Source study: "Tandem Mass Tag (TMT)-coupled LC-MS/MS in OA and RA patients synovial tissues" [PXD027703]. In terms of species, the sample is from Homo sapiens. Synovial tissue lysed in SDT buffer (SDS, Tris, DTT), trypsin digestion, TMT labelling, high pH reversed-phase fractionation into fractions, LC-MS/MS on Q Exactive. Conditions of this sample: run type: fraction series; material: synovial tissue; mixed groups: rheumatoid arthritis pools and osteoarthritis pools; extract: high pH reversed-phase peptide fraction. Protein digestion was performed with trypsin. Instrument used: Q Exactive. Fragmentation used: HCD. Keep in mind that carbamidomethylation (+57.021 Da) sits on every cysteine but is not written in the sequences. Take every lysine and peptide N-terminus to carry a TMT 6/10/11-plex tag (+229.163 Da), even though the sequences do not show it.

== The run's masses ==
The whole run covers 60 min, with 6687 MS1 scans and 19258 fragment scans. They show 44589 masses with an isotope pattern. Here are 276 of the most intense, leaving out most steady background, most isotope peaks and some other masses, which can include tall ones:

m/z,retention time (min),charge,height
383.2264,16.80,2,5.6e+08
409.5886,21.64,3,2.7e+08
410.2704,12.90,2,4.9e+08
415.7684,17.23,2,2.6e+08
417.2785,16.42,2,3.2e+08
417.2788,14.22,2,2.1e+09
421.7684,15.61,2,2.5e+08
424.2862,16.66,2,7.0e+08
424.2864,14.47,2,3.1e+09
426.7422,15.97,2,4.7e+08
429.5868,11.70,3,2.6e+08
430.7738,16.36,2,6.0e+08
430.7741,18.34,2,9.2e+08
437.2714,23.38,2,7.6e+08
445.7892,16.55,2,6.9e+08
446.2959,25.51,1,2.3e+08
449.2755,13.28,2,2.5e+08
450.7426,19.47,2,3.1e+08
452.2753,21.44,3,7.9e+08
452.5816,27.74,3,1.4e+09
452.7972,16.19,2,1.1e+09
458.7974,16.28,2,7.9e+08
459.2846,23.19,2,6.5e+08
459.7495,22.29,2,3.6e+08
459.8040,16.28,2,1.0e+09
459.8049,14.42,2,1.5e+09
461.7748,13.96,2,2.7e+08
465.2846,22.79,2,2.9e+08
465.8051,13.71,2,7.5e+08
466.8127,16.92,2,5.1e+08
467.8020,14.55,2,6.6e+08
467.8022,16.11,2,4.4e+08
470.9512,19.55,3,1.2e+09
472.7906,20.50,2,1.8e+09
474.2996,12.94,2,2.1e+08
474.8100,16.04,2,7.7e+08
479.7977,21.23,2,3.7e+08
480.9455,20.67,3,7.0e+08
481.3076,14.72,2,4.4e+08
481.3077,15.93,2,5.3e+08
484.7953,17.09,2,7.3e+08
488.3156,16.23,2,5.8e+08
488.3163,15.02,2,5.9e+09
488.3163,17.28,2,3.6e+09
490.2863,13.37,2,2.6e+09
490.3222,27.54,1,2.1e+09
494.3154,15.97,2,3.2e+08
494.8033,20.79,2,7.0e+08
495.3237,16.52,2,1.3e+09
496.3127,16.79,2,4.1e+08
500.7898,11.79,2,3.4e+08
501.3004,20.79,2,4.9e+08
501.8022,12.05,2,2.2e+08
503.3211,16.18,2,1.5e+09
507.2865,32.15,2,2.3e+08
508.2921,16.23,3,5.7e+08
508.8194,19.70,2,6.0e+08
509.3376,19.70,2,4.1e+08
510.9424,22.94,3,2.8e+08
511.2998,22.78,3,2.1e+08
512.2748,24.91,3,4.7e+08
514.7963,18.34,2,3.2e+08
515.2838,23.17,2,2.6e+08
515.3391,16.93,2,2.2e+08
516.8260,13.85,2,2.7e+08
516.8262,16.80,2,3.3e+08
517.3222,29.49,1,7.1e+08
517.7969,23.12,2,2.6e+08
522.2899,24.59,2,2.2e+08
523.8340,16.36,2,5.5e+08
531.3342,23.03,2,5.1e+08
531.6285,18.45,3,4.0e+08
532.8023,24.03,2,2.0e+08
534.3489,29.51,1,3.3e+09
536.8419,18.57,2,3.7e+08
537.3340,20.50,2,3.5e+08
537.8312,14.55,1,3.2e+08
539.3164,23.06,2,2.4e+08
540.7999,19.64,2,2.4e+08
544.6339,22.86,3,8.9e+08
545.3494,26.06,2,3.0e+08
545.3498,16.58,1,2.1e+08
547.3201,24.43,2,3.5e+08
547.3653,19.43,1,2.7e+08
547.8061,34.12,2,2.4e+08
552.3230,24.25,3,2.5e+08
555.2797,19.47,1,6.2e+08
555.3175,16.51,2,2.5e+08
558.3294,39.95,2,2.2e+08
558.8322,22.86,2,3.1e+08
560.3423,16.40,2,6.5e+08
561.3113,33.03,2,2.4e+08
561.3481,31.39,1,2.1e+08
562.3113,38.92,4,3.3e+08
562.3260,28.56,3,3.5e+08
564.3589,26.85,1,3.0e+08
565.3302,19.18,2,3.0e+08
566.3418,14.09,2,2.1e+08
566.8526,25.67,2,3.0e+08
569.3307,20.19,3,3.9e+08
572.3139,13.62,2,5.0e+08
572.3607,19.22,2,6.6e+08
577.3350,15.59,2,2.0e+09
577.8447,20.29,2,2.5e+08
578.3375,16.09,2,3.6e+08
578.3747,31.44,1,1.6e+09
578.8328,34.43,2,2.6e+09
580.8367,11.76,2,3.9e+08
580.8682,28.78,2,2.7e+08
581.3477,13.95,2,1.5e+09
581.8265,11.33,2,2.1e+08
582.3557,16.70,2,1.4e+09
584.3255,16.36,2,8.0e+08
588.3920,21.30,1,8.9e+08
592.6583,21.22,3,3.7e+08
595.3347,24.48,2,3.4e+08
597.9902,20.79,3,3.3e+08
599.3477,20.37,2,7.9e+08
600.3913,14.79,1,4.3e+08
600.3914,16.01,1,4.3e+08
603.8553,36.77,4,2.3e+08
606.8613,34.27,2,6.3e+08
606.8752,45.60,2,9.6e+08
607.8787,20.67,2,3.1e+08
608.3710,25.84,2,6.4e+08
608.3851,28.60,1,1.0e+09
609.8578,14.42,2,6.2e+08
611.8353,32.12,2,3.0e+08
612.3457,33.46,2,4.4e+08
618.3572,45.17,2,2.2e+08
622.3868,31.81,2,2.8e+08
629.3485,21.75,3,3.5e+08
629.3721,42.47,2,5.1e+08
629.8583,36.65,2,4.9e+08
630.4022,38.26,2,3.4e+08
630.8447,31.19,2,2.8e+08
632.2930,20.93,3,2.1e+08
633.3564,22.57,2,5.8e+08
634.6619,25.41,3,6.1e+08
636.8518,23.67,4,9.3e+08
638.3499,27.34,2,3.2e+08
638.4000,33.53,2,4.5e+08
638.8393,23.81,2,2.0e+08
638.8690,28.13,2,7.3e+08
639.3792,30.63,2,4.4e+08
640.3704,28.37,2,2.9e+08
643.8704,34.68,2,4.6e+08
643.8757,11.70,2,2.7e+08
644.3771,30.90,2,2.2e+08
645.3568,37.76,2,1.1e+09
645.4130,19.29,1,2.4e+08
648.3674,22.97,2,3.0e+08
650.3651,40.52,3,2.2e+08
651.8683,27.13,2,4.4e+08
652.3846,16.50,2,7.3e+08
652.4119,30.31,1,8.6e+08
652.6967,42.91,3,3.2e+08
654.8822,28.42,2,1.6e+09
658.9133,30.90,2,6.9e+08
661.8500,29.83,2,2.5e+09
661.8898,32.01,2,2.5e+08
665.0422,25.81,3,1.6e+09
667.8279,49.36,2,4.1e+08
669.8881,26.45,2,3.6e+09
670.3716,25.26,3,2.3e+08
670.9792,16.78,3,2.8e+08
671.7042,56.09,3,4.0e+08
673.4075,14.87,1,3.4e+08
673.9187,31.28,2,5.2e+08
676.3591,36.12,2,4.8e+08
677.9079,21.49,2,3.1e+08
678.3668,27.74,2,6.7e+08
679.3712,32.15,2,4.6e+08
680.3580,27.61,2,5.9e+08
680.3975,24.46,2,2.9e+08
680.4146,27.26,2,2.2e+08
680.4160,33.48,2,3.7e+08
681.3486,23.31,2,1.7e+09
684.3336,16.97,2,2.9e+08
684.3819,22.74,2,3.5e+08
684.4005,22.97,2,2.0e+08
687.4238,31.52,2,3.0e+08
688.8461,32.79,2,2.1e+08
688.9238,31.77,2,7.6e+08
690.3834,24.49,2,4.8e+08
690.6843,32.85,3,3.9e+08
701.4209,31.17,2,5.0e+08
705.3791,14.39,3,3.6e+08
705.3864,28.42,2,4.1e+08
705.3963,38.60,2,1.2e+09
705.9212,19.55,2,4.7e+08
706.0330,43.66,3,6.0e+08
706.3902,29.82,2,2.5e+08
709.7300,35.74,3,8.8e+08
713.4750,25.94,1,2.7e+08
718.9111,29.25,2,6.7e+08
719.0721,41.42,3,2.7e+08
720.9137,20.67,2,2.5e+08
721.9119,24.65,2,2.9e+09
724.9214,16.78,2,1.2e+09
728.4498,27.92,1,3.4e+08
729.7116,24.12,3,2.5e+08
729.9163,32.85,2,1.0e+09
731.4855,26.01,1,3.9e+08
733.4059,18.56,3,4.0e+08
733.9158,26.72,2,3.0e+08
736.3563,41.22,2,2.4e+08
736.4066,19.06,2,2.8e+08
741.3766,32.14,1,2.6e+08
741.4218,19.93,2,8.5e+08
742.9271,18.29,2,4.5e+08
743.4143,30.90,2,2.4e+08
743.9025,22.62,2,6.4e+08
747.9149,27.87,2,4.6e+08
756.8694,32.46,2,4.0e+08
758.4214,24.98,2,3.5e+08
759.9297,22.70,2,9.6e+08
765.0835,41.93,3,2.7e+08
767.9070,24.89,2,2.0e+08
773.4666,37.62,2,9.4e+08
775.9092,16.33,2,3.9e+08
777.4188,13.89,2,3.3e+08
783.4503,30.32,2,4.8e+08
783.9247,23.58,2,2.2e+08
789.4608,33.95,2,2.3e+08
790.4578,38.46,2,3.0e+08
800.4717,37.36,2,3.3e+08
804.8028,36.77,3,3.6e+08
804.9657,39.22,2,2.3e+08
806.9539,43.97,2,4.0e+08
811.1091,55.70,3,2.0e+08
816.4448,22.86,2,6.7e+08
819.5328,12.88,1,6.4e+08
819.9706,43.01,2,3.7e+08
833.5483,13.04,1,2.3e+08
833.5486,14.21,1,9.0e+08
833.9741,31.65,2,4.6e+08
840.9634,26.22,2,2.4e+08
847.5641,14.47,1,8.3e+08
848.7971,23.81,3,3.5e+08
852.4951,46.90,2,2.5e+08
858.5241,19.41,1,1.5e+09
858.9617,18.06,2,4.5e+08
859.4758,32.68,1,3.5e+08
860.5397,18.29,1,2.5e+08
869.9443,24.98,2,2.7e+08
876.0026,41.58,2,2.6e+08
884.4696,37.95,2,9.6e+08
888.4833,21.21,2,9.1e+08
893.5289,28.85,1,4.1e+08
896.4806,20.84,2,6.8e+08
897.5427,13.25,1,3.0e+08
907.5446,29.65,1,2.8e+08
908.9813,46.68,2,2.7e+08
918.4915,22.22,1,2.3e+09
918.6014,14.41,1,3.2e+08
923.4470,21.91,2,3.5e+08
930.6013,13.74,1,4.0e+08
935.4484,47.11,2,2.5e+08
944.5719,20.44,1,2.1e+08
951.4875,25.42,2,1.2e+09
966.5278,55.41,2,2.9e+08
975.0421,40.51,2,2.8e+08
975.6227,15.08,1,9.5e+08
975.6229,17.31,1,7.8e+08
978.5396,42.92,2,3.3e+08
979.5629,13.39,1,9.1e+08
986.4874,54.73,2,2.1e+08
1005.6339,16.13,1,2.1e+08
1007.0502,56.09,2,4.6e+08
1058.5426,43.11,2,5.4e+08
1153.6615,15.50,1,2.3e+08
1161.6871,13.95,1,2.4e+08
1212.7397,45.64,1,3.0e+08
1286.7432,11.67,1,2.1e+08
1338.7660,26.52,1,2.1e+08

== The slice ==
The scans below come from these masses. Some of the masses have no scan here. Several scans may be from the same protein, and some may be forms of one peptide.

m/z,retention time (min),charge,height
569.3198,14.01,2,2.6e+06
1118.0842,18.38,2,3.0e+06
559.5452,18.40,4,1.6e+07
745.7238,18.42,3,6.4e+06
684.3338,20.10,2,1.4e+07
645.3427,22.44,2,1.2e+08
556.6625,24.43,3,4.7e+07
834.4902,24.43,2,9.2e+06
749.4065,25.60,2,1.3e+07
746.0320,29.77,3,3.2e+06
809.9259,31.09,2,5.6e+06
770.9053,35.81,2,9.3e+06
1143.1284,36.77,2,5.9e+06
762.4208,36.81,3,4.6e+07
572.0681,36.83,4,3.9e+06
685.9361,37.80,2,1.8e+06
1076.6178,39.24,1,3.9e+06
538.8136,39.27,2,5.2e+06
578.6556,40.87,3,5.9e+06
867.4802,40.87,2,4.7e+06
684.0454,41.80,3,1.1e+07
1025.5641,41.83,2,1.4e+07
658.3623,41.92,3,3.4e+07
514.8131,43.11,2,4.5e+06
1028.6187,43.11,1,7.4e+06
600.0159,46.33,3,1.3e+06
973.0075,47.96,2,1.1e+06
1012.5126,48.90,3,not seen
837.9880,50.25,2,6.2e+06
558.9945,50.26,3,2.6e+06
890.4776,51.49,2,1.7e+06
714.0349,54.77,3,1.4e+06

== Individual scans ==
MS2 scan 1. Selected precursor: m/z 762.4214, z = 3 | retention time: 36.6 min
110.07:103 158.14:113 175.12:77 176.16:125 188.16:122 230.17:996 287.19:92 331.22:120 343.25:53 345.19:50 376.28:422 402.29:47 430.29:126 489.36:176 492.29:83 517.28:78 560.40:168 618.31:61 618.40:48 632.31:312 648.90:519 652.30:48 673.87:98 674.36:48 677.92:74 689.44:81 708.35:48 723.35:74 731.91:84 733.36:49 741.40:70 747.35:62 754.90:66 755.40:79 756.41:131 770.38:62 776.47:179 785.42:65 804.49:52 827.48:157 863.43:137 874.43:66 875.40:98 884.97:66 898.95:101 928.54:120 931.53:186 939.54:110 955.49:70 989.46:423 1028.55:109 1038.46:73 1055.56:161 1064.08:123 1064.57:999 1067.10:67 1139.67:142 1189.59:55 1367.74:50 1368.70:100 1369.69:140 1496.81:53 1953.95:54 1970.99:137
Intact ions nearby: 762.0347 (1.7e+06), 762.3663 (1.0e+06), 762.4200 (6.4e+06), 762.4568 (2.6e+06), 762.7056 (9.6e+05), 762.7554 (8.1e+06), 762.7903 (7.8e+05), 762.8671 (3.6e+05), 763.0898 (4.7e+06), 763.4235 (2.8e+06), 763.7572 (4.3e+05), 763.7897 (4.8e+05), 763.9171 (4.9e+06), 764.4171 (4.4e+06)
Marked peaks: 230.17 -> intact tag, 287.19 -> b1, 376.28 -> y1, 489.36 -> y2, 517.28 -> b3, 560.40 -> y3, 632.31 -> b4, 648.90 -> y7++, 673.87 -> b8++, 689.44 -> y4, 755.40 -> b9++, 756.41 -> precursor-H2O+++, 776.47 -> y5, 827.48 -> y10++, 863.43 -> b11++, 874.43 -> b6, 898.95 -> b12++, 939.54 -> y6, 955.49 -> b13++, 989.46 -> b7
Proposed sequence: GTEDELDKYSEALK
How sure: confident

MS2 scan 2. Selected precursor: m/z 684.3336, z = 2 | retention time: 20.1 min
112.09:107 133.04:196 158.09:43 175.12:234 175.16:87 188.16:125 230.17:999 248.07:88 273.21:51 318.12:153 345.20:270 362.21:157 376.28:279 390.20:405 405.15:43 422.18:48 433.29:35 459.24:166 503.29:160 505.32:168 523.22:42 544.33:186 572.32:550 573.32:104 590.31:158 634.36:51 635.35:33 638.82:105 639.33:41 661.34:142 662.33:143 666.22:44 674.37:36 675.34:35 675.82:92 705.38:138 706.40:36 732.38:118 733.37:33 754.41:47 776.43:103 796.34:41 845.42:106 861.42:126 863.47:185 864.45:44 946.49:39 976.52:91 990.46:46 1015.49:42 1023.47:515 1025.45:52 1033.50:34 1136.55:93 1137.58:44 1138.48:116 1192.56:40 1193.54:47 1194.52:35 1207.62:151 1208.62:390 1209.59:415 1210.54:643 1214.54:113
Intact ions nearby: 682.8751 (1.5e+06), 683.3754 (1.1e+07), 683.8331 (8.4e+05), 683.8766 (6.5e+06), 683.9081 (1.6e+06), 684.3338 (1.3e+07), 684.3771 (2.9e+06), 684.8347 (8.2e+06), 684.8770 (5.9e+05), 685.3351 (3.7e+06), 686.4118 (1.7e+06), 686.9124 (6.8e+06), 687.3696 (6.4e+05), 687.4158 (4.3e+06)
Marked peaks: 112.09 -> immonium R-NH3, 133.04 -> immonium C(cam), 158.09 -> y1-NH3, 175.12 -> y1, 230.17 -> intact tag, 318.12 -> y2-NH3, 345.20 -> b1, 405.15 -> y3-NH3, 422.18 -> y3, 459.24 -> b3, 523.22 -> y4, 544.33 -> a4, 572.32 -> b4, 666.22 -> y5-NH3, 675.34 -> precursor-H2O++, 675.82 -> precursor-NH3++, 796.34 -> y6, 946.49 -> b7, 1015.49 -> b8-H2O, 1023.47 -> y9, 1033.50 -> b8, 1193.54 -> b9
Proposed sequence: DGGLICTSCR
How sure: confident

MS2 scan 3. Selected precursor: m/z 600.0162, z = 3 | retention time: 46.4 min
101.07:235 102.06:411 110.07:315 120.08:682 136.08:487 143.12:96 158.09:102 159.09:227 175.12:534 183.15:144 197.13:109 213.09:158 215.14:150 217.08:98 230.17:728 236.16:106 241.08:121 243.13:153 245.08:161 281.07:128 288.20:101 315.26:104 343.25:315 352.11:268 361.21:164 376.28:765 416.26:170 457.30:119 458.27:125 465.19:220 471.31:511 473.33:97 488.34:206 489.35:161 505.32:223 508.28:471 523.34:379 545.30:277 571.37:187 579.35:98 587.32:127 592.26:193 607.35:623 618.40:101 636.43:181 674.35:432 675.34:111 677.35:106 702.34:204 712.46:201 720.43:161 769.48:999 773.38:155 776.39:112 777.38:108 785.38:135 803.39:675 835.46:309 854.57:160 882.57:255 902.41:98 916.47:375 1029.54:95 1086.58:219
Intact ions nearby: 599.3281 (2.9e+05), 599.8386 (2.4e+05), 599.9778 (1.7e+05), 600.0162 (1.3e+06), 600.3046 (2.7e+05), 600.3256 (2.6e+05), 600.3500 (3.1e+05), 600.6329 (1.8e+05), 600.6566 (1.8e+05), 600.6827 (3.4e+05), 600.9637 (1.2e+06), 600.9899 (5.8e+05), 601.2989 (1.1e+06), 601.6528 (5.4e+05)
Marked peaks: 101.07 -> immonium Q, 102.06 -> immonium E, 158.09 -> y1-NH3, 175.12 -> y1, 230.17 -> intact tag, 288.20 -> y2, 315.26 -> a1, 343.25 -> b1, 416.26 -> y3, 471.31 -> b2, 545.30 -> y4, 571.37 -> a3, 674.35 -> y5, 712.46 -> b4, 769.48 -> b5, 785.38 -> y6-H2O, 803.39 -> y6, 854.57 -> a6, 882.57 -> b6, 916.47 -> y7, 1086.58 -> y9
Proposed sequence: LQQLGLLEEEQLR
How sure: confident

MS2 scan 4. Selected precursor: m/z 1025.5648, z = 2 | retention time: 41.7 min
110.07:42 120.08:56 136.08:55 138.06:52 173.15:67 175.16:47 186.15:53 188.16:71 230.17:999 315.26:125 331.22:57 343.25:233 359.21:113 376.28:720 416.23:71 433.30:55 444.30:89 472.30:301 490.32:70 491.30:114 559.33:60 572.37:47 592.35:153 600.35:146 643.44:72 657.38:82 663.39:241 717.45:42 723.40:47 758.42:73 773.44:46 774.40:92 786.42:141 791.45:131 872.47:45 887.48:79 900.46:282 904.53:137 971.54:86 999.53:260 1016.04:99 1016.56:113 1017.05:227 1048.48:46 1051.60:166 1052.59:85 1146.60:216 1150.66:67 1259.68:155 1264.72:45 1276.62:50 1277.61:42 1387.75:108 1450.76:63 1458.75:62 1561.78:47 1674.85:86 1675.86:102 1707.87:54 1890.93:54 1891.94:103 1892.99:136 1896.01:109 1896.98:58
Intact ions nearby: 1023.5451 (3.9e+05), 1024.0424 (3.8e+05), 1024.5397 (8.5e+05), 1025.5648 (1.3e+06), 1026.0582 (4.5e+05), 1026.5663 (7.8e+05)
Marked peaks: 120.08 -> immonium F, 230.17 -> intact tag, 315.26 -> a1, 343.25 -> b1, 376.28 -> y1, 444.30 -> a2, 472.30 -> b2, 491.30 -> y2, 572.37 -> a3, 592.35 -> y3, 600.35 -> b3, 657.38 -> b4, 663.39 -> y4, 758.42 -> a5, 773.44 -> y5-H2O, 786.42 -> b5, 791.45 -> y5, 872.47 -> a6, 900.46 -> b6, 904.53 -> y6, 971.54 -> a7, 999.53 -> b7, 1016.56 -> precursor-H2O++, 1017.05 -> precursor-NH3++, 1051.60 -> y7, 1146.60 -> b8, 1150.66 -> y8, 1259.68 -> b9, 1264.72 -> y9, 1387.75 -> b10, 1450.76 -> y11, 1458.75 -> b11, 1561.78 -> y12-NH3, 1674.85 -> b13, 1675.86 -> b13 isotope, 1707.87 -> y13
Proposed sequence: LEQGENVFLQATDK
How sure: confident

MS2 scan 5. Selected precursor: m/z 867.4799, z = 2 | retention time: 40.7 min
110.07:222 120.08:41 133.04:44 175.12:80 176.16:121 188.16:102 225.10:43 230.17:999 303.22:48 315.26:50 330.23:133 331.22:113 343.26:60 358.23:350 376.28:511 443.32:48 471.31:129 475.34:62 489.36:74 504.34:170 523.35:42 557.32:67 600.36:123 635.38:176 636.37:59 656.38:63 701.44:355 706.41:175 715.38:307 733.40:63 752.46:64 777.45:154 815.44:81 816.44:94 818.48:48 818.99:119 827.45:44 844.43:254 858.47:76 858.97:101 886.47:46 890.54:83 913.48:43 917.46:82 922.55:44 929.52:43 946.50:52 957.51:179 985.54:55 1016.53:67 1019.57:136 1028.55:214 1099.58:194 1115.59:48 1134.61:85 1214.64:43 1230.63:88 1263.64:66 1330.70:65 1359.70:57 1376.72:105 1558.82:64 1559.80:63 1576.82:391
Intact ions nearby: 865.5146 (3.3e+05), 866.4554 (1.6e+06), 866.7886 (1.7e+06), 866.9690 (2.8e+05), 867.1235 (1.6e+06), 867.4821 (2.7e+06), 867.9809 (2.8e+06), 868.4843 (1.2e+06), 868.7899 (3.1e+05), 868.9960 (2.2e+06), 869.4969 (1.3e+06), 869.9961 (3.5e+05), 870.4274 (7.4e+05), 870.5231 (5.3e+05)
Marked peaks: 230.17 -> intact tag, 330.23 -> a1, 358.23 -> b1, 376.28 -> y1, 443.32 -> a2, 471.31 -> b2, 504.34 -> y2, 600.36 -> b3, 635.38 -> y3, 706.41 -> y4, 715.38 -> b4, 777.45 -> y5, 844.43 -> b5, 858.47 -> precursor-H2O++, 858.97 -> precursor-NH3++, 890.54 -> y6, 929.52 -> a6, 957.51 -> b6, 1019.57 -> y7, 1028.55 -> b7, 1099.58 -> b8, 1134.61 -> y8, 1230.63 -> b9, 1263.64 -> y9, 1359.70 -> y10-NH3, 1376.72 -> y10
Proposed sequence: QLEDELAAMQK
How sure: confident

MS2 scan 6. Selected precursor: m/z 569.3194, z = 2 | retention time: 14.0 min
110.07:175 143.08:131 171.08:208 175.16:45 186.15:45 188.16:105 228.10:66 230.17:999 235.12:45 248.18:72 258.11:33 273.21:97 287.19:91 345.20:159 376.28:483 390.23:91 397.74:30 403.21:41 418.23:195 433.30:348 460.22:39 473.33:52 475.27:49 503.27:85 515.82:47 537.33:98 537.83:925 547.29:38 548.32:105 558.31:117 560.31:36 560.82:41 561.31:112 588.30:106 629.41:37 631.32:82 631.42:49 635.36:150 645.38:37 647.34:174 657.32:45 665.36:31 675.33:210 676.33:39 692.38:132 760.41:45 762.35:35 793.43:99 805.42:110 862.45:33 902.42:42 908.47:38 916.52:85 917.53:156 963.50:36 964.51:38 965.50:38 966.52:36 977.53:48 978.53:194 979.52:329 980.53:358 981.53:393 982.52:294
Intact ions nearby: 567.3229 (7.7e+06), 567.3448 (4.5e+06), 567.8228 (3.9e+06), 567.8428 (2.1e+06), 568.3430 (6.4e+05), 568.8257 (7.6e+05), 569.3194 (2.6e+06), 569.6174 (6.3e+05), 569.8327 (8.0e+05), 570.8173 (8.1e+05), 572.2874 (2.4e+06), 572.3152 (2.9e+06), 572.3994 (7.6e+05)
Marked peaks: 230.17 -> intact tag, 345.20 -> b1, 376.28 -> y1, 475.27 -> a3, 503.27 -> b3, 560.31 -> precursor-H2O++, 631.32 -> b5, 635.36 -> y4, 762.35 -> b6, 793.43 -> y6
Proposed sequence: DSAGAMK
How sure: fairly confident

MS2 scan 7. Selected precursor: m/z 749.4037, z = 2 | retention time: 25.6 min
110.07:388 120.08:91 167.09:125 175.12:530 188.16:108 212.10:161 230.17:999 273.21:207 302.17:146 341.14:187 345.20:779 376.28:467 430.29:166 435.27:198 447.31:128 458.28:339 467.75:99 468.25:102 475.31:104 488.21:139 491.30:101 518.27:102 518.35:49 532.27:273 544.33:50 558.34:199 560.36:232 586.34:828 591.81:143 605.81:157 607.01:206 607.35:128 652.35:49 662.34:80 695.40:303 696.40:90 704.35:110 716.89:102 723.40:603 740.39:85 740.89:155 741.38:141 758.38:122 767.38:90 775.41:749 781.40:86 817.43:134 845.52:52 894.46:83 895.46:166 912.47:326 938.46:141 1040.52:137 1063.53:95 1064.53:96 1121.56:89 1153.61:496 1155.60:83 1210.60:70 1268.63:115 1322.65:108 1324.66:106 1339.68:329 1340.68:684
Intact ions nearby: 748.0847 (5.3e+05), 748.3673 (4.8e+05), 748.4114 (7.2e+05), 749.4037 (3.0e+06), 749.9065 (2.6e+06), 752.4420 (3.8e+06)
Marked peaks: 110.07 -> immonium H, 120.08 -> immonium F, 175.12 -> y1, 212.10 -> int PN, 230.17 -> intact tag, 341.14 -> int PNE, 345.20 -> b1, 430.29 -> a2, 435.27 -> y3, 458.28 -> b2, 467.75 -> b6++, 468.25 -> b6++ isotope, 488.21 -> int PNEF, 532.27 -> b7++, 558.34 -> a3, 586.34 -> b3, 605.81 -> b8++, 662.34 -> b9++, 695.40 -> a4, 723.40 -> b4, 740.39 -> precursor-H2O++, 740.89 -> precursor-NH3++, 758.38 -> y6-NH3, 775.41 -> y6, 894.46 -> y7-H2O, 912.47 -> y7, 1040.52 -> y8, 1063.53 -> b7, 1064.53 -> b7 isotope, 1153.61 -> y9, 1210.60 -> b8
Proposed sequence: DLQHPNEFIR
How sure: confident

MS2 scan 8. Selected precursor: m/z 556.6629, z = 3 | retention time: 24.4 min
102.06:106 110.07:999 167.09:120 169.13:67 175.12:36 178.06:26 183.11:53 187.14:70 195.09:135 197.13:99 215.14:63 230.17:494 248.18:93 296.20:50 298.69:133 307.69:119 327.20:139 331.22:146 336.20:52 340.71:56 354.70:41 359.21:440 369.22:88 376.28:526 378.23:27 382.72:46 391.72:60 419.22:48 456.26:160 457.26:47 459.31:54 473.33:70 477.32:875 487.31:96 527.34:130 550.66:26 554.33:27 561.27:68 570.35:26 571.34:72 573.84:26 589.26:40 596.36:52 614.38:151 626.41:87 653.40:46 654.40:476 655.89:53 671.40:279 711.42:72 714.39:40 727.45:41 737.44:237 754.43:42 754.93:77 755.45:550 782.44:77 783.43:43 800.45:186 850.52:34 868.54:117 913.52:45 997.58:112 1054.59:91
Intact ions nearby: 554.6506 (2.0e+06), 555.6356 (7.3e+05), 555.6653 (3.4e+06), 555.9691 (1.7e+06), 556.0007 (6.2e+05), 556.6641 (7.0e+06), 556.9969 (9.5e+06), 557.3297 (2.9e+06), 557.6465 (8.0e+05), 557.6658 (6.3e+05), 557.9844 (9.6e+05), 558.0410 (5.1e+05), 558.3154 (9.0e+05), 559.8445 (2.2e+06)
Marked peaks: 102.06 -> immonium E, 110.07 -> immonium H, 167.09 -> int GH-CO, 169.13 -> int PV-CO, 187.14 -> int TL-CO, 195.09 -> int GH, 197.13 -> int PV, 215.14 -> int TL, 230.17 -> intact tag, 296.20 -> int PVV, 298.69 -> y3-H2O++, 307.69 -> y3++, 327.20 -> y4-H2O++, 331.22 -> a1, 336.20 -> y4++, 359.21 -> b1, 376.28 -> y1, 391.72 -> y5-H2O++, 456.26 -> b2, 459.31 -> y2-H2O, 477.32 -> y2, 527.34 -> a3, 550.66 -> precursor-H2O+++, 614.38 -> y3, 626.41 -> a4, 653.40 -> y4-H2O, 654.40 -> b4, 671.40 -> y4, 727.45 -> a5, 737.44 -> b5-H2O, 755.45 -> b5, 782.44 -> y5-H2O, 800.45 -> y5, 850.52 -> b6-H2O, 868.54 -> b6, 913.52 -> y6, 997.58 -> b7, 1054.59 -> b8
Proposed sequence: EPVVTLEGHTK
How sure: confident

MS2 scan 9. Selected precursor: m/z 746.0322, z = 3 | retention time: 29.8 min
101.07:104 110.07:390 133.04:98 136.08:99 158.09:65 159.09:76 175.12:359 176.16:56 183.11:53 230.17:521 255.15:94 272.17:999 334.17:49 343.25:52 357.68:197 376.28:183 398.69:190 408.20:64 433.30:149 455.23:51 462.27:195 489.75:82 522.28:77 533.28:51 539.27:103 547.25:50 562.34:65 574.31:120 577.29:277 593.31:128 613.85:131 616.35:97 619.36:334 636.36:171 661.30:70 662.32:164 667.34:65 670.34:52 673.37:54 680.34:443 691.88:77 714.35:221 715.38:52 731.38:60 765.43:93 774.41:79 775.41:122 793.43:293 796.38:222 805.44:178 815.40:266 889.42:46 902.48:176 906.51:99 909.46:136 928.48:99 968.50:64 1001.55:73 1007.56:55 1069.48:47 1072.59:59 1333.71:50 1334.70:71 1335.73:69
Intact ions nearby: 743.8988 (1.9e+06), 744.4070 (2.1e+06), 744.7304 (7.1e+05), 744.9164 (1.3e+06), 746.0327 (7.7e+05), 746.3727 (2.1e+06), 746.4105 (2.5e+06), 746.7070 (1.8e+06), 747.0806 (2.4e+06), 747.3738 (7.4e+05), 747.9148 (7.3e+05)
Marked peaks: 101.07 -> immonium Q, 110.07 -> immonium H, 133.04 -> immonium C(cam), 136.08 -> immonium Y, 159.09 -> immonium W, 230.17 -> intact tag, 334.17 -> b4++, 376.28 -> y1, 398.69 -> b5++, 433.30 -> y2, 455.23 -> b6++, 539.27 -> b3, 562.34 -> y3, 619.36 -> y4, 667.34 -> b4, 796.38 -> b5, 805.44 -> y5, 909.46 -> b6, 968.50 -> y6
Proposed sequence: HGDQEICAQYWGEGK
How sure: confident

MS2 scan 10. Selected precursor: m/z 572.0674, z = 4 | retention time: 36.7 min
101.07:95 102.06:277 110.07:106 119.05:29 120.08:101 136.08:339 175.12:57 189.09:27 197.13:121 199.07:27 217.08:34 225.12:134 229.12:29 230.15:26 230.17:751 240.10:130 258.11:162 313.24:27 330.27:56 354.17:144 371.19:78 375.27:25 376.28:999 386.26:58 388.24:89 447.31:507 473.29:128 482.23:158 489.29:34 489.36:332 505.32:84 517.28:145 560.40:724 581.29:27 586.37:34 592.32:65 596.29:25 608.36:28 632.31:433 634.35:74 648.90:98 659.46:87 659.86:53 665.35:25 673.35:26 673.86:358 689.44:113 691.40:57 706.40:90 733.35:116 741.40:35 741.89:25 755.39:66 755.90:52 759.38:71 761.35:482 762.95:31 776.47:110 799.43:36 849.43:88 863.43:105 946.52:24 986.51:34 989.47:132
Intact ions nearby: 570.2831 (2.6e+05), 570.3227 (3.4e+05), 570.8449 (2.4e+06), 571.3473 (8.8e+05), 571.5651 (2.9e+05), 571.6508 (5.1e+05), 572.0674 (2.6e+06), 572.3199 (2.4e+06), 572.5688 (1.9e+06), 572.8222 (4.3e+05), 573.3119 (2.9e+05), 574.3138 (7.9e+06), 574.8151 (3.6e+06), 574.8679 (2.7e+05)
Same neutral mass as scan 1, at another charge and at about the same time. Shared peaks include that scan's b9++, b11++, y1, y2, y3, y4, y5 and y7++.
Marked peaks: 102.06 -> immonium E, 136.08 -> immonium Y, 189.09 -> int SE-CO, 199.07 -> int SE-H2O, 217.08 -> int SE, 229.12 -> int LD, 230.17 -> intact tag, 376.28 -> y1, 388.24 -> b2, 473.29 -> int DK, 489.29 -> a3, 489.36 -> y2, 517.28 -> b3, 560.40 -> y3, 586.37 -> int LDK, 608.36 -> int KYS, 632.31 -> b4, 648.90 -> y7++, 665.35 -> b8-NH3++, 673.86 -> b8++, 689.44 -> y4, 706.40 -> y8++, 733.35 -> a5, 755.39 -> b9++, 761.35 -> b5, 762.95 -> y9++, 776.47 -> y5, 863.43 -> b11++, 989.47 -> b7
Proposed sequence: GTEDELDKYSEALK
How sure: confident

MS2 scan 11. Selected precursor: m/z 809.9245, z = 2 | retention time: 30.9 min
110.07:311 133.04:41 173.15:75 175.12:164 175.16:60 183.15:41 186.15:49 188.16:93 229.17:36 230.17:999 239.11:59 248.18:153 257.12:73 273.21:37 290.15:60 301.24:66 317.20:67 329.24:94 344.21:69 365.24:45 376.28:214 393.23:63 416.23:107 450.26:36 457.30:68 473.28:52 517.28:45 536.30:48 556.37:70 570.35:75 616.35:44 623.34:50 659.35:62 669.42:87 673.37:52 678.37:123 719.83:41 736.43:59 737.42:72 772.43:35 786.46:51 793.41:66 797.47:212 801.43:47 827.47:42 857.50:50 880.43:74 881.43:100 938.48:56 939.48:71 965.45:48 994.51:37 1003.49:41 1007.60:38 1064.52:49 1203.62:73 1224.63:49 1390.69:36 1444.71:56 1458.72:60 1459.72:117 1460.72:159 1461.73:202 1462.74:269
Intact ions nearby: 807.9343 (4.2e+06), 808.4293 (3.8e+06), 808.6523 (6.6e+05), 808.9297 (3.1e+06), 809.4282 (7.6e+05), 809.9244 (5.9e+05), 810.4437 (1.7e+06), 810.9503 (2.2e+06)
Marked peaks: 133.04 -> immonium C(cam), 175.12 -> y1, 230.17 -> intact tag, 273.21 -> a1, 416.23 -> b2, 473.28 -> y4, 517.28 -> b3, 616.35 -> b4, 673.37 -> b5, 786.46 -> b6, 857.50 -> b7, 1003.49 -> y9, 1203.62 -> y11, 1444.71 -> b12
Proposed sequence: ADTVGLACEAINR
How sure: fairly confident
Likely interfering peptide: YGLDSDLSCK (2+), giving 376.28 -> y1, 450.26 -> b2, 623.34 -> y3, 678.37 -> b4, 736.43 -> y4, 880.43 -> b6, 938.48 -> y6

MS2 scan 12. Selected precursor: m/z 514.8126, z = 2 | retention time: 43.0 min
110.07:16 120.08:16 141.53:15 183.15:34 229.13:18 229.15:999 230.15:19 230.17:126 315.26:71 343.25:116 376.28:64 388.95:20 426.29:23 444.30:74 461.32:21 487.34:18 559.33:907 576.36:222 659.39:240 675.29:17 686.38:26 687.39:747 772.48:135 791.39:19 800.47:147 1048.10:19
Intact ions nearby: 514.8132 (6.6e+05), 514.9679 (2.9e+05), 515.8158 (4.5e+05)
Marked peaks: 229.15 -> y2, 230.17 -> intact tag, 315.26 -> a1, 343.25 -> b1, 426.29 -> b2-H2O, 444.30 -> b2, 559.33 -> b3, 659.39 -> a4, 687.39 -> b4, 772.48 -> a5, 800.47 -> b5
Proposed sequence: LTDQLPL
How sure: fairly confident

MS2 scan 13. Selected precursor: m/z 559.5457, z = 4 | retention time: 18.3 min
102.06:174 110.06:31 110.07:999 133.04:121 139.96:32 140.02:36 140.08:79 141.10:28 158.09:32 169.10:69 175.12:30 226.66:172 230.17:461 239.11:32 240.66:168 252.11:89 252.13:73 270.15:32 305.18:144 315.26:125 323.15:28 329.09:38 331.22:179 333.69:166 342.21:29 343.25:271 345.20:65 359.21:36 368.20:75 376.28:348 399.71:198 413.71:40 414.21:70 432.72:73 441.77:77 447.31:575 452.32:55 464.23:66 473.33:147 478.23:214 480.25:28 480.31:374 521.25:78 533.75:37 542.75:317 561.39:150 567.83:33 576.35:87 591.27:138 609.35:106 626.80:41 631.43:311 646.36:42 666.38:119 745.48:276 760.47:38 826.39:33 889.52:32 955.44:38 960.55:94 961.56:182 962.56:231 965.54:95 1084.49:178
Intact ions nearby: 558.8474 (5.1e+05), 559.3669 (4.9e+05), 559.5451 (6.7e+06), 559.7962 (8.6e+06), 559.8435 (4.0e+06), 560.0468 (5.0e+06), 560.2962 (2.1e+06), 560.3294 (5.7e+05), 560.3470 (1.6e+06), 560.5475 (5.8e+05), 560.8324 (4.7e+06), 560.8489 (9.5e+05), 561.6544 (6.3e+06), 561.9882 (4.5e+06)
Marked peaks: 102.06 -> immonium E, 110.07 -> immonium H, 133.04 -> immonium C(cam), 141.10 -> int PA-CO, 169.10 -> int PA, 230.17 -> intact tag, 239.11 -> int TH, 240.66 -> b2++, 252.11 -> int HN, 252.13 -> int PAT-H2O, 270.15 -> int PAT, 305.18 -> b3++, 315.26 -> a1, 323.15 -> int HNA, 333.69 -> b4++, 343.25 -> b1, 376.28 -> y1, 413.71 -> b5++, 441.77 -> y6++, 447.31 -> y2, 452.32 -> a2, 478.23 -> b6++, 480.31 -> b2, 521.25 -> int PATHN, 533.75 -> b7-H2O++, 542.75 -> b7++, 567.83 -> y9-NH3++, 576.35 -> y9++, 591.27 -> b8++, 609.35 -> b3, 626.80 -> b9++, 631.43 -> y4, 666.38 -> b4, 745.48 -> y5, 955.44 -> b6, 1084.49 -> b7
Proposed sequence: IHEGCEEPATHNALAK
How sure: confident

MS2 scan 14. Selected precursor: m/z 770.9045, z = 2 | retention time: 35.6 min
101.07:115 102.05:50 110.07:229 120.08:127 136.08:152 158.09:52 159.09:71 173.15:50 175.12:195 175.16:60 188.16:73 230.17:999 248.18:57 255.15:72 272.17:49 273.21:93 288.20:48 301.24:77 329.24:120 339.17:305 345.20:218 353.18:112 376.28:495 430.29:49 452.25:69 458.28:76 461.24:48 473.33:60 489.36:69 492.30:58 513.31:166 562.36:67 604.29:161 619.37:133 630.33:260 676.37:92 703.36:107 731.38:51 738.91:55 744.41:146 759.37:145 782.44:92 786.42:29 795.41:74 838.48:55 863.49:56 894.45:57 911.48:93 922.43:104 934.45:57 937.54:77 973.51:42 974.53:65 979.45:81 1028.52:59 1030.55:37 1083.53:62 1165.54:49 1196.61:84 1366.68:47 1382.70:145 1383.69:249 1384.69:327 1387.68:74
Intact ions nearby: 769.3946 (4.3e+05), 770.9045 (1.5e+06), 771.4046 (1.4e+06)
Marked peaks: 102.05 -> immonium E, 136.08 -> immonium Y, 159.09 -> immonium W, 230.17 -> intact tag, 345.20 -> b1, 376.28 -> y1, 430.29 -> a2, 458.28 -> b2, 562.36 -> y2, 619.37 -> y3, 630.33 -> b4, 759.37 -> b5, 782.44 -> y4, 894.45 -> y5-NH3, 911.48 -> y5, 922.43 -> b6, 979.45 -> b7, 1083.53 -> y7, 1165.54 -> b8, 1196.61 -> y8
Proposed sequence: DLGDEYGWK
How sure: confident
Likely interfering peptide: VCDVPLDQLPR (2+), giving 175.12 -> y1, 272.17 -> y2, 513.31 -> y4, 604.29 -> b3, 703.36 -> b4, 838.48 -> y7, 1028.52 -> b7

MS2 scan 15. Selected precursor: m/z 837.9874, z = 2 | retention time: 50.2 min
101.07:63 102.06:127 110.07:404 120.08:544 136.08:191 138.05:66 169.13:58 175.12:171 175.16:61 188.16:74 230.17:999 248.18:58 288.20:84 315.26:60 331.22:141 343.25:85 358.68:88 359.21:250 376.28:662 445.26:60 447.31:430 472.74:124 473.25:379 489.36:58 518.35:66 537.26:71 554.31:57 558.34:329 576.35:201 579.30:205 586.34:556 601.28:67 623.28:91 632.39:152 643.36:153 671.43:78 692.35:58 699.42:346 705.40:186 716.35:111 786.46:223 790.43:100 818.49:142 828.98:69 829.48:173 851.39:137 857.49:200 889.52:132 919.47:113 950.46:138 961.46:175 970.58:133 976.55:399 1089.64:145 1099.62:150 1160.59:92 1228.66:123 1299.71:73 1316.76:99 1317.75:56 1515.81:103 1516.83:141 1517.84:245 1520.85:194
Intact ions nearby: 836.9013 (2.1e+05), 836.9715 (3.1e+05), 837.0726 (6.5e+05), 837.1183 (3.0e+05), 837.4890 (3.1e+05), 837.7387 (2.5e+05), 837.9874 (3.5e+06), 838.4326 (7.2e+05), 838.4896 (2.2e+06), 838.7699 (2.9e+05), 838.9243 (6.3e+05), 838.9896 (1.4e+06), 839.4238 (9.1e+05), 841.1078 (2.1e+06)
Marked peaks: 102.06 -> immonium E, 230.17 -> intact tag, 331.22 -> a1, 359.21 -> b1, 376.28 -> y1, 447.31 -> y2, 473.25 -> b2, 558.34 -> a3, 576.35 -> y3, 586.34 -> b3, 671.43 -> a4, 699.42 -> b4, 705.40 -> y4, 786.46 -> b5, 818.49 -> y5, 828.98 -> precursor-H2O++, 829.48 -> precursor-NH3++, 857.49 -> b6, 889.52 -> y6, 970.58 -> b7, 976.55 -> y7, 1089.64 -> y8, 1099.62 -> b8, 1228.66 -> b9, 1316.76 -> y10
Proposed sequence: ENLISALEEAK
How sure: confident

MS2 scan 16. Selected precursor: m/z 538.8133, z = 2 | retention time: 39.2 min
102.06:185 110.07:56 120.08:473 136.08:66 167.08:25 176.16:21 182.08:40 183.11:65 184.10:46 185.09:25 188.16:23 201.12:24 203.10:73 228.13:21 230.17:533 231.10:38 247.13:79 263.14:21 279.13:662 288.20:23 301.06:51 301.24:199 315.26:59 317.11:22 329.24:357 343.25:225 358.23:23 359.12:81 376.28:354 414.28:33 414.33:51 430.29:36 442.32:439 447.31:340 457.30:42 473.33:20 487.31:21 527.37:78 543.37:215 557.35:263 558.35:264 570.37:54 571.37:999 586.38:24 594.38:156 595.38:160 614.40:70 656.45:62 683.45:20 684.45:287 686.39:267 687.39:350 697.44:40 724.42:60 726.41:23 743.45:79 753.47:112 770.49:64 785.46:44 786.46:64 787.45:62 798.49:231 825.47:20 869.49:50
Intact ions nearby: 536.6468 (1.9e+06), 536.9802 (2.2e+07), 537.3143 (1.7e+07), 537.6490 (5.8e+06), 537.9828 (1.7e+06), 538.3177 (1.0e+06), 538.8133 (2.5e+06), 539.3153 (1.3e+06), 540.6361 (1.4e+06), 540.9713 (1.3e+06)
Marked peaks: 102.06 -> immonium E, 136.08 -> immonium Y, 182.08 -> y1, 230.17 -> intact tag, 279.13 -> y2, 301.24 -> a1, 329.24 -> b1, 414.33 -> a2, 442.32 -> b2, 543.37 -> a3, 571.37 -> b3, 656.45 -> a4, 684.45 -> b4, 798.49 -> b5
Proposed sequence: VIEINPY
How sure: fairly confident

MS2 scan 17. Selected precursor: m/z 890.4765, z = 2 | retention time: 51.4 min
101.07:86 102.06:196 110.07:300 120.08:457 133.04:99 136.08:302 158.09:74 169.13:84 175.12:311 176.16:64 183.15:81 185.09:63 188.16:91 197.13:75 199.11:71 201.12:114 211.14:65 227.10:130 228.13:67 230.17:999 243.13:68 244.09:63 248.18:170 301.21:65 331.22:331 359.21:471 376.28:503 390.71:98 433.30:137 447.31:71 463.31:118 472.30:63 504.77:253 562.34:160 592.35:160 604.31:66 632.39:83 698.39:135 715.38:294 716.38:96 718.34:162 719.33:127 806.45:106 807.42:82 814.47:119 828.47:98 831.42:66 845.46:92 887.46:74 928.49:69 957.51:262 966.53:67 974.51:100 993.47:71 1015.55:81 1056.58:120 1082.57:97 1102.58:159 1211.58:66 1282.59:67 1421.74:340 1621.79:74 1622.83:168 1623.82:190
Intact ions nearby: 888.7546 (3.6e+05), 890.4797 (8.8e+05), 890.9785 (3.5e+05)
Marked peaks: 101.07 -> immonium Q, 102.06 -> immonium E, 120.08 -> immonium F, 136.08 -> immonium Y, 158.09 -> y1-NH3, 175.12 -> y1, 230.17 -> intact tag, 331.22 -> a1, 359.21 -> b1, 698.39 -> b4, 806.45 -> y6, 845.46 -> b5, 974.51 -> b6, 1082.57 -> y8, 1102.58 -> b7, 1421.74 -> y11
Proposed sequence: EPLEFEQYLNLR
How sure: confident

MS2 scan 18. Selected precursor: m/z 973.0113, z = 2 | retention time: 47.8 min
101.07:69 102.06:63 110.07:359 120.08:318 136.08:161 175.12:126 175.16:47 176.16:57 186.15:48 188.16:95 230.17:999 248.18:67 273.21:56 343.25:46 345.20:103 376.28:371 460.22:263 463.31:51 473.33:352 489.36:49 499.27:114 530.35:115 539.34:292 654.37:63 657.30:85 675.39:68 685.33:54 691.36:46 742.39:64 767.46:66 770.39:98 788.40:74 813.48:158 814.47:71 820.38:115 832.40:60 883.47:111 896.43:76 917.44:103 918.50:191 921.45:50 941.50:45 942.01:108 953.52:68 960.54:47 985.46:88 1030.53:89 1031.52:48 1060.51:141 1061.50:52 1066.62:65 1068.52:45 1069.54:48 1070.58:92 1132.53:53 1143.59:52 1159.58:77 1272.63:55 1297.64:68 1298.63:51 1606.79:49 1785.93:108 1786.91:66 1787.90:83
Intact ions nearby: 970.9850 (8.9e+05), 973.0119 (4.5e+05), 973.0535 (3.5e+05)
Marked peaks: 102.06 -> immonium E, 120.08 -> immonium F, 230.17 -> intact tag, 345.20 -> b1, 376.28 -> y1, 460.22 -> b2, 473.33 -> y2, 530.35 -> y3, 813.48 -> y5, 985.46 -> b7, 1132.53 -> b8
Proposed sequence: DDPEGLEFPWGPK
How sure: confident

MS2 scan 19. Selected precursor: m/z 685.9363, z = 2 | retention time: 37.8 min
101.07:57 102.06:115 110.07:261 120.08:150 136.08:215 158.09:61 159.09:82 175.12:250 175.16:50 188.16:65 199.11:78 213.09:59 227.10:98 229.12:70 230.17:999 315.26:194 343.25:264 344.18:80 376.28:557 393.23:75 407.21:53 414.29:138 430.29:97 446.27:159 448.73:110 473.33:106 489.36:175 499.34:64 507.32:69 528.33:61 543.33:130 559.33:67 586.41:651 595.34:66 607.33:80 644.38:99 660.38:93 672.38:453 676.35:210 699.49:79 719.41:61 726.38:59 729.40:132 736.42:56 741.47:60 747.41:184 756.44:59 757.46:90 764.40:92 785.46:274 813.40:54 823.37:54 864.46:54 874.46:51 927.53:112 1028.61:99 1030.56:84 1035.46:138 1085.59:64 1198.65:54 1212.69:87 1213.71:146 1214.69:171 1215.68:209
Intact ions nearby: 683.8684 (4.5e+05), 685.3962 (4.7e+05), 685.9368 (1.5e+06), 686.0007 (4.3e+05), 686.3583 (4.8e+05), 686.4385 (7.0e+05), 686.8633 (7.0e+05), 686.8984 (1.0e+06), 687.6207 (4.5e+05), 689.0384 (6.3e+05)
Marked peaks: 102.06 -> immonium E, 230.17 -> intact tag, 315.26 -> a1, 343.25 -> b1, 376.28 -> y1, 414.29 -> b2, 489.36 -> y2, 543.33 -> b3, 586.41 -> y3, 644.38 -> a4, 672.38 -> b4, 699.49 -> y4, 757.46 -> a5, 785.46 -> b5, 1028.61 -> y7
Proposed sequence: LAEEIPLK
How sure: confident

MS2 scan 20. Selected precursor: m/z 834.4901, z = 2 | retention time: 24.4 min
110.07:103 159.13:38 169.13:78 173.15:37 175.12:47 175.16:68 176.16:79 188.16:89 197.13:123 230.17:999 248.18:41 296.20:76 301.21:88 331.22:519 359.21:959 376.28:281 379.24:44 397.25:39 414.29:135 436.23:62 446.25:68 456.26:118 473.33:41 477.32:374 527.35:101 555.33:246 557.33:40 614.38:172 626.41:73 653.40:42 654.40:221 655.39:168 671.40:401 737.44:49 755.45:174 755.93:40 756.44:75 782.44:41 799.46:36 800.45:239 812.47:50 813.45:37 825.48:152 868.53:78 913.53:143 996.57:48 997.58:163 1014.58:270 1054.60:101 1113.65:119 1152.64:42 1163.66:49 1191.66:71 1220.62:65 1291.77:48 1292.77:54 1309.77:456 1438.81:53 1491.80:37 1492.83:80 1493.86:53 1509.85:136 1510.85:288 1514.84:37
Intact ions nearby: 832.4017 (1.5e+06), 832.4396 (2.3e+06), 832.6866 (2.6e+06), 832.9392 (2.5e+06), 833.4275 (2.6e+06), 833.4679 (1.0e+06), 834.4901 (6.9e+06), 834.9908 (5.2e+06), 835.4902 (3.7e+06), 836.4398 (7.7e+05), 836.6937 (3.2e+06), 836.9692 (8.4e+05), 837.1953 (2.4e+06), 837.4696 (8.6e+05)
Same neutral mass as scan 8, at another charge and at about the same time. Recurring here: that scan's b7, b8, y1, y2, y3, y4, y5 and y6.
Marked peaks: 110.07 -> immonium H, 169.13 -> int PV-CO, 197.13 -> int PV, 230.17 -> intact tag, 296.20 -> int PVV, 331.22 -> a1, 359.21 -> b1, 376.28 -> y1, 456.26 -> b2, 477.32 -> y2, 555.33 -> b3, 557.33 -> y8++, 614.38 -> y3, 626.41 -> a4, 653.40 -> y4-H2O, 654.40 -> b4, 655.39 -> y10++, 671.40 -> y4, 737.44 -> b5-H2O, 755.45 -> b5, 782.44 -> y5-H2O, 800.45 -> y5, 825.48 -> precursor-H2O++, 868.53 -> b6, 913.53 -> y6, 996.57 -> y7-H2O, 997.58 -> b7, 1014.58 -> y7, 1054.60 -> b8, 1113.65 -> y8, 1163.66 -> a9, 1191.66 -> b9, 1309.77 -> y10
Proposed sequence: EPVVTLEGHTK
How sure: confident

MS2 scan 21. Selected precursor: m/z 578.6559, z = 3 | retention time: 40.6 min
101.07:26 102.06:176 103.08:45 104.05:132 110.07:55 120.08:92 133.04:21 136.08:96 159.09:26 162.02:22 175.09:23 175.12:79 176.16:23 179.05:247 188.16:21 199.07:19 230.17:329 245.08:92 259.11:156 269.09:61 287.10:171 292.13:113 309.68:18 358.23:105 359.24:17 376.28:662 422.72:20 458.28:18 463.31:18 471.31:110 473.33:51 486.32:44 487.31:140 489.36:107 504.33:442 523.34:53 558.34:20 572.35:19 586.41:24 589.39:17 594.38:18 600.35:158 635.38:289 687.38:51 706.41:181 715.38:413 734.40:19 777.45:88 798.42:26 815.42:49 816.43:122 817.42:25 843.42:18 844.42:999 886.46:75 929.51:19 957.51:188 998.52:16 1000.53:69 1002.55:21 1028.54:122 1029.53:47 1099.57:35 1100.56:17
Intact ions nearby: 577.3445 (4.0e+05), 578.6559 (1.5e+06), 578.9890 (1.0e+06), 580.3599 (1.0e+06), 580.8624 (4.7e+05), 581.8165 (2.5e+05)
The same neutral mass as scan 5, at another charge and at about the same time. The peaks in common include that scan's b6, b7, b8, y1, y2, y3, y4 and y5.
Marked peaks: 101.07 -> immonium Q, 102.06 -> immonium E, 104.05 -> immonium M, 230.17 -> intact tag, 245.08 -> int ED, 309.68 -> y3-NH3++, 358.23 -> b1, 376.28 -> y1, 471.31 -> b2, 486.32 -> y2-H2O, 487.31 -> y2-NH3, 504.33 -> y2, 600.35 -> b3, 635.38 -> y3, 687.38 -> a4, 706.41 -> y4, 715.38 -> b4, 777.45 -> y5, 816.43 -> a5, 844.42 -> b5, 957.51 -> b6, 1002.55 -> y7-NH3, 1028.54 -> b7, 1099.57 -> b8
Proposed sequence: QLEDELAAMQK
How sure: confident

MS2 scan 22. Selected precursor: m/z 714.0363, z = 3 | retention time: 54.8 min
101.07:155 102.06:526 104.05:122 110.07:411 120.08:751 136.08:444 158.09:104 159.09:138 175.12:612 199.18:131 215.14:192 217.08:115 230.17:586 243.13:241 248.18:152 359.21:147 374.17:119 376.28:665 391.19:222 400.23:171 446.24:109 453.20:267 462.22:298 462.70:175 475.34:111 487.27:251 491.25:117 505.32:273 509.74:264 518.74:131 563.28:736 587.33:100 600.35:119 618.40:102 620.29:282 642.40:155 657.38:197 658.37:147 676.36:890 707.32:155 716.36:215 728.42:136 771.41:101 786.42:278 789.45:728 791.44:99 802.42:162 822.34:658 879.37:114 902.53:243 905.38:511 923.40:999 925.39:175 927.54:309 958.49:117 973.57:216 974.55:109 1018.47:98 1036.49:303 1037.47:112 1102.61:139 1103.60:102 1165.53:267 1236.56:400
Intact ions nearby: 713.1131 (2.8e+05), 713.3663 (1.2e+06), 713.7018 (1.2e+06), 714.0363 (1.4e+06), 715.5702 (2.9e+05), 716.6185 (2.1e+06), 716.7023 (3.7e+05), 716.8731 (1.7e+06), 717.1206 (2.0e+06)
Marked peaks: no assignments
Proposed sequence: unassigned

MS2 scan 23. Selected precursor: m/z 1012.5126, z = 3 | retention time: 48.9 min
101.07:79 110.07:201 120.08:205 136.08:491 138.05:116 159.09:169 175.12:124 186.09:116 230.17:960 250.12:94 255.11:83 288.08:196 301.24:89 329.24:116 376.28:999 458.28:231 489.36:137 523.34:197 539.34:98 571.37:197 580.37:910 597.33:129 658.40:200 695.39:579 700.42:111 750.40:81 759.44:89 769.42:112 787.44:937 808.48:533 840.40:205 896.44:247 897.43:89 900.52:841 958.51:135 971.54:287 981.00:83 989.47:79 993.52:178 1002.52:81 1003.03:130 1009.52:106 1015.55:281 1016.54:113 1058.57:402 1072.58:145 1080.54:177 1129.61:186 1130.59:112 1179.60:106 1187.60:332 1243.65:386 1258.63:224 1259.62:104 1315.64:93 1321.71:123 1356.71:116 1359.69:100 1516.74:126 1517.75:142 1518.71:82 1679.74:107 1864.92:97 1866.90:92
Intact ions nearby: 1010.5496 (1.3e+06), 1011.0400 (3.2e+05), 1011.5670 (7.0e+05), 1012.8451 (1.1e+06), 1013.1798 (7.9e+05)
Marked peaks: 120.08 -> immonium F, 136.08 -> immonium Y, 186.09 -> int NA, 230.17 -> intact tag, 288.08 -> int N(deam)GD, 301.24 -> a1, 329.24 -> b1, 376.28 -> y1, 458.28 -> b2, 523.34 -> y2, 571.37 -> b3, 580.37 -> y3, 658.40 -> b4, 695.39 -> y4, 769.42 -> b5-H2O, 787.44 -> b5, 808.48 -> y5, 900.52 -> b6, 971.54 -> y6, 1015.55 -> b7, 1058.57 -> y7, 1072.58 -> b8, 1129.61 -> y8, 1187.60 -> b9, 1243.65 -> y9, 1258.63 -> b10, 1516.74 -> b13, 1517.75 -> b13 isotope
Proposed sequence: VELSEIN(deam)GDAGSNYINASYIDGFK
How sure: confident

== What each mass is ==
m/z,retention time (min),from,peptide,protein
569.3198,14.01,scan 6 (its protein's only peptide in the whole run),DSAGAMK,SERPINA5 (rests on one peptide)
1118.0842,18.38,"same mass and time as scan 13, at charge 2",IHEGCEEPATHNALAK,CLTC
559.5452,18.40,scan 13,IHEGCEEPATHNALAK,CLTC
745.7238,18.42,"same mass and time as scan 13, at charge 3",IHEGCEEPATHNALAK,CLTC
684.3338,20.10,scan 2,DGGLICTSCR,CORO1A
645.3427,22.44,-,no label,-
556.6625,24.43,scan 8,EPVVTLEGHTK,CORO1A
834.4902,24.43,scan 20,EPVVTLEGHTK,CORO1A
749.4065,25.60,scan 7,DLQHPNEFIR,COPB1
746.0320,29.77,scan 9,HGDQEICAQYWGEGK,PTPRC
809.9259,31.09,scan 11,ADTVGLACEAINR,DNAJC13
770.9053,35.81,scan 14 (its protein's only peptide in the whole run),DLGDEYGWK,TM9SF3 (rests on one peptide)
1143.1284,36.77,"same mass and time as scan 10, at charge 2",GTEDELDKYSEALK,TPM3 (or a close relative)
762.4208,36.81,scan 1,GTEDELDKYSEALK,TPM3 (or a close relative)
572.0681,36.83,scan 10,GTEDELDKYSEALK,TPM3 (or a close relative)
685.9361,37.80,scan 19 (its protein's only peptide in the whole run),LAEEIPLK,IGF2BP2 (rests on one peptide)
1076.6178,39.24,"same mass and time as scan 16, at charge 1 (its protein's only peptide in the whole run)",VIEINPY,PSMB5 (or a close relative) (rests on one peptide)
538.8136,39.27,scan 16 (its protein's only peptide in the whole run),VIEINPY,PSMB5 (or a close relative) (rests on one peptide)
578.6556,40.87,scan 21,QLEDELAAMQK,TPM3
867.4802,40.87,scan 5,QLEDELAAMQK,TPM3
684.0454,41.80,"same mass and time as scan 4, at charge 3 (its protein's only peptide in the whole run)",LEQGENVFLQATDK,C1QB (rests on one peptide)
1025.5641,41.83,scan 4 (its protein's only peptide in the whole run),LEQGENVFLQATDK,C1QB (rests on one peptide)
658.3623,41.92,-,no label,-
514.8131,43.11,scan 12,LTDQLPL,CLTC (or a close relative)
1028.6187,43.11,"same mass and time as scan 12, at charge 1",LTDQLPL,CLTC (or a close relative)
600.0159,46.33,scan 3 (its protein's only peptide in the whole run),LQQLGLLEEEQLR,CD209 (rests on one peptide)
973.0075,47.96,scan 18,DDPEGLEFPWGPK,NXN
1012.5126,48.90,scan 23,VELSEIN(deam)GDAGSNYINASYIDGFK,PTPRC
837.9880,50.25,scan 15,ENLISALEEAK,GART
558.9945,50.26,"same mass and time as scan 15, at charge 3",ENLISALEEAK,GART
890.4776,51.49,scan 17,EPLEFEQYLNLR,DNAJC13
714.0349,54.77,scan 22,no label,-

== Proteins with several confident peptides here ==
- Scans 1, 5, 10 and 21: 2 peptides of Tropomyosin alpha-3 chain (TPM3, P06753). These scans cover residues 39-49 and 53-66 of its 285 residues. 1 of the peptides could also come from a close relative.
- Scans 2, 8 and 20: 2 peptides of Coronin-1A (CORO1A, P31146). These scans cover residues 122-132 and 187-196 of its 461 residues.
- Scans 9 and 23: 2 peptides of Receptor-type tyrosine-protein phosphatase C (PTPRC, P08575). These scans cover residues 694-717 and 1066-1080 of its 1306 residues.
- Scans 11 and 17: 2 peptides of DnaJ homolog subfamily C member 13 (DNAJC13, O75165). These scans cover residues 211-222 and 2103-2115 of its 2243 residues.
- Scans 12 and 13: 2 peptides of Clathrin heavy chain 1 (CLTC, Q00610). These scans cover residues 768-774 and 866-881 of its 1675 residues. 1 of the peptides could also come from a close relative.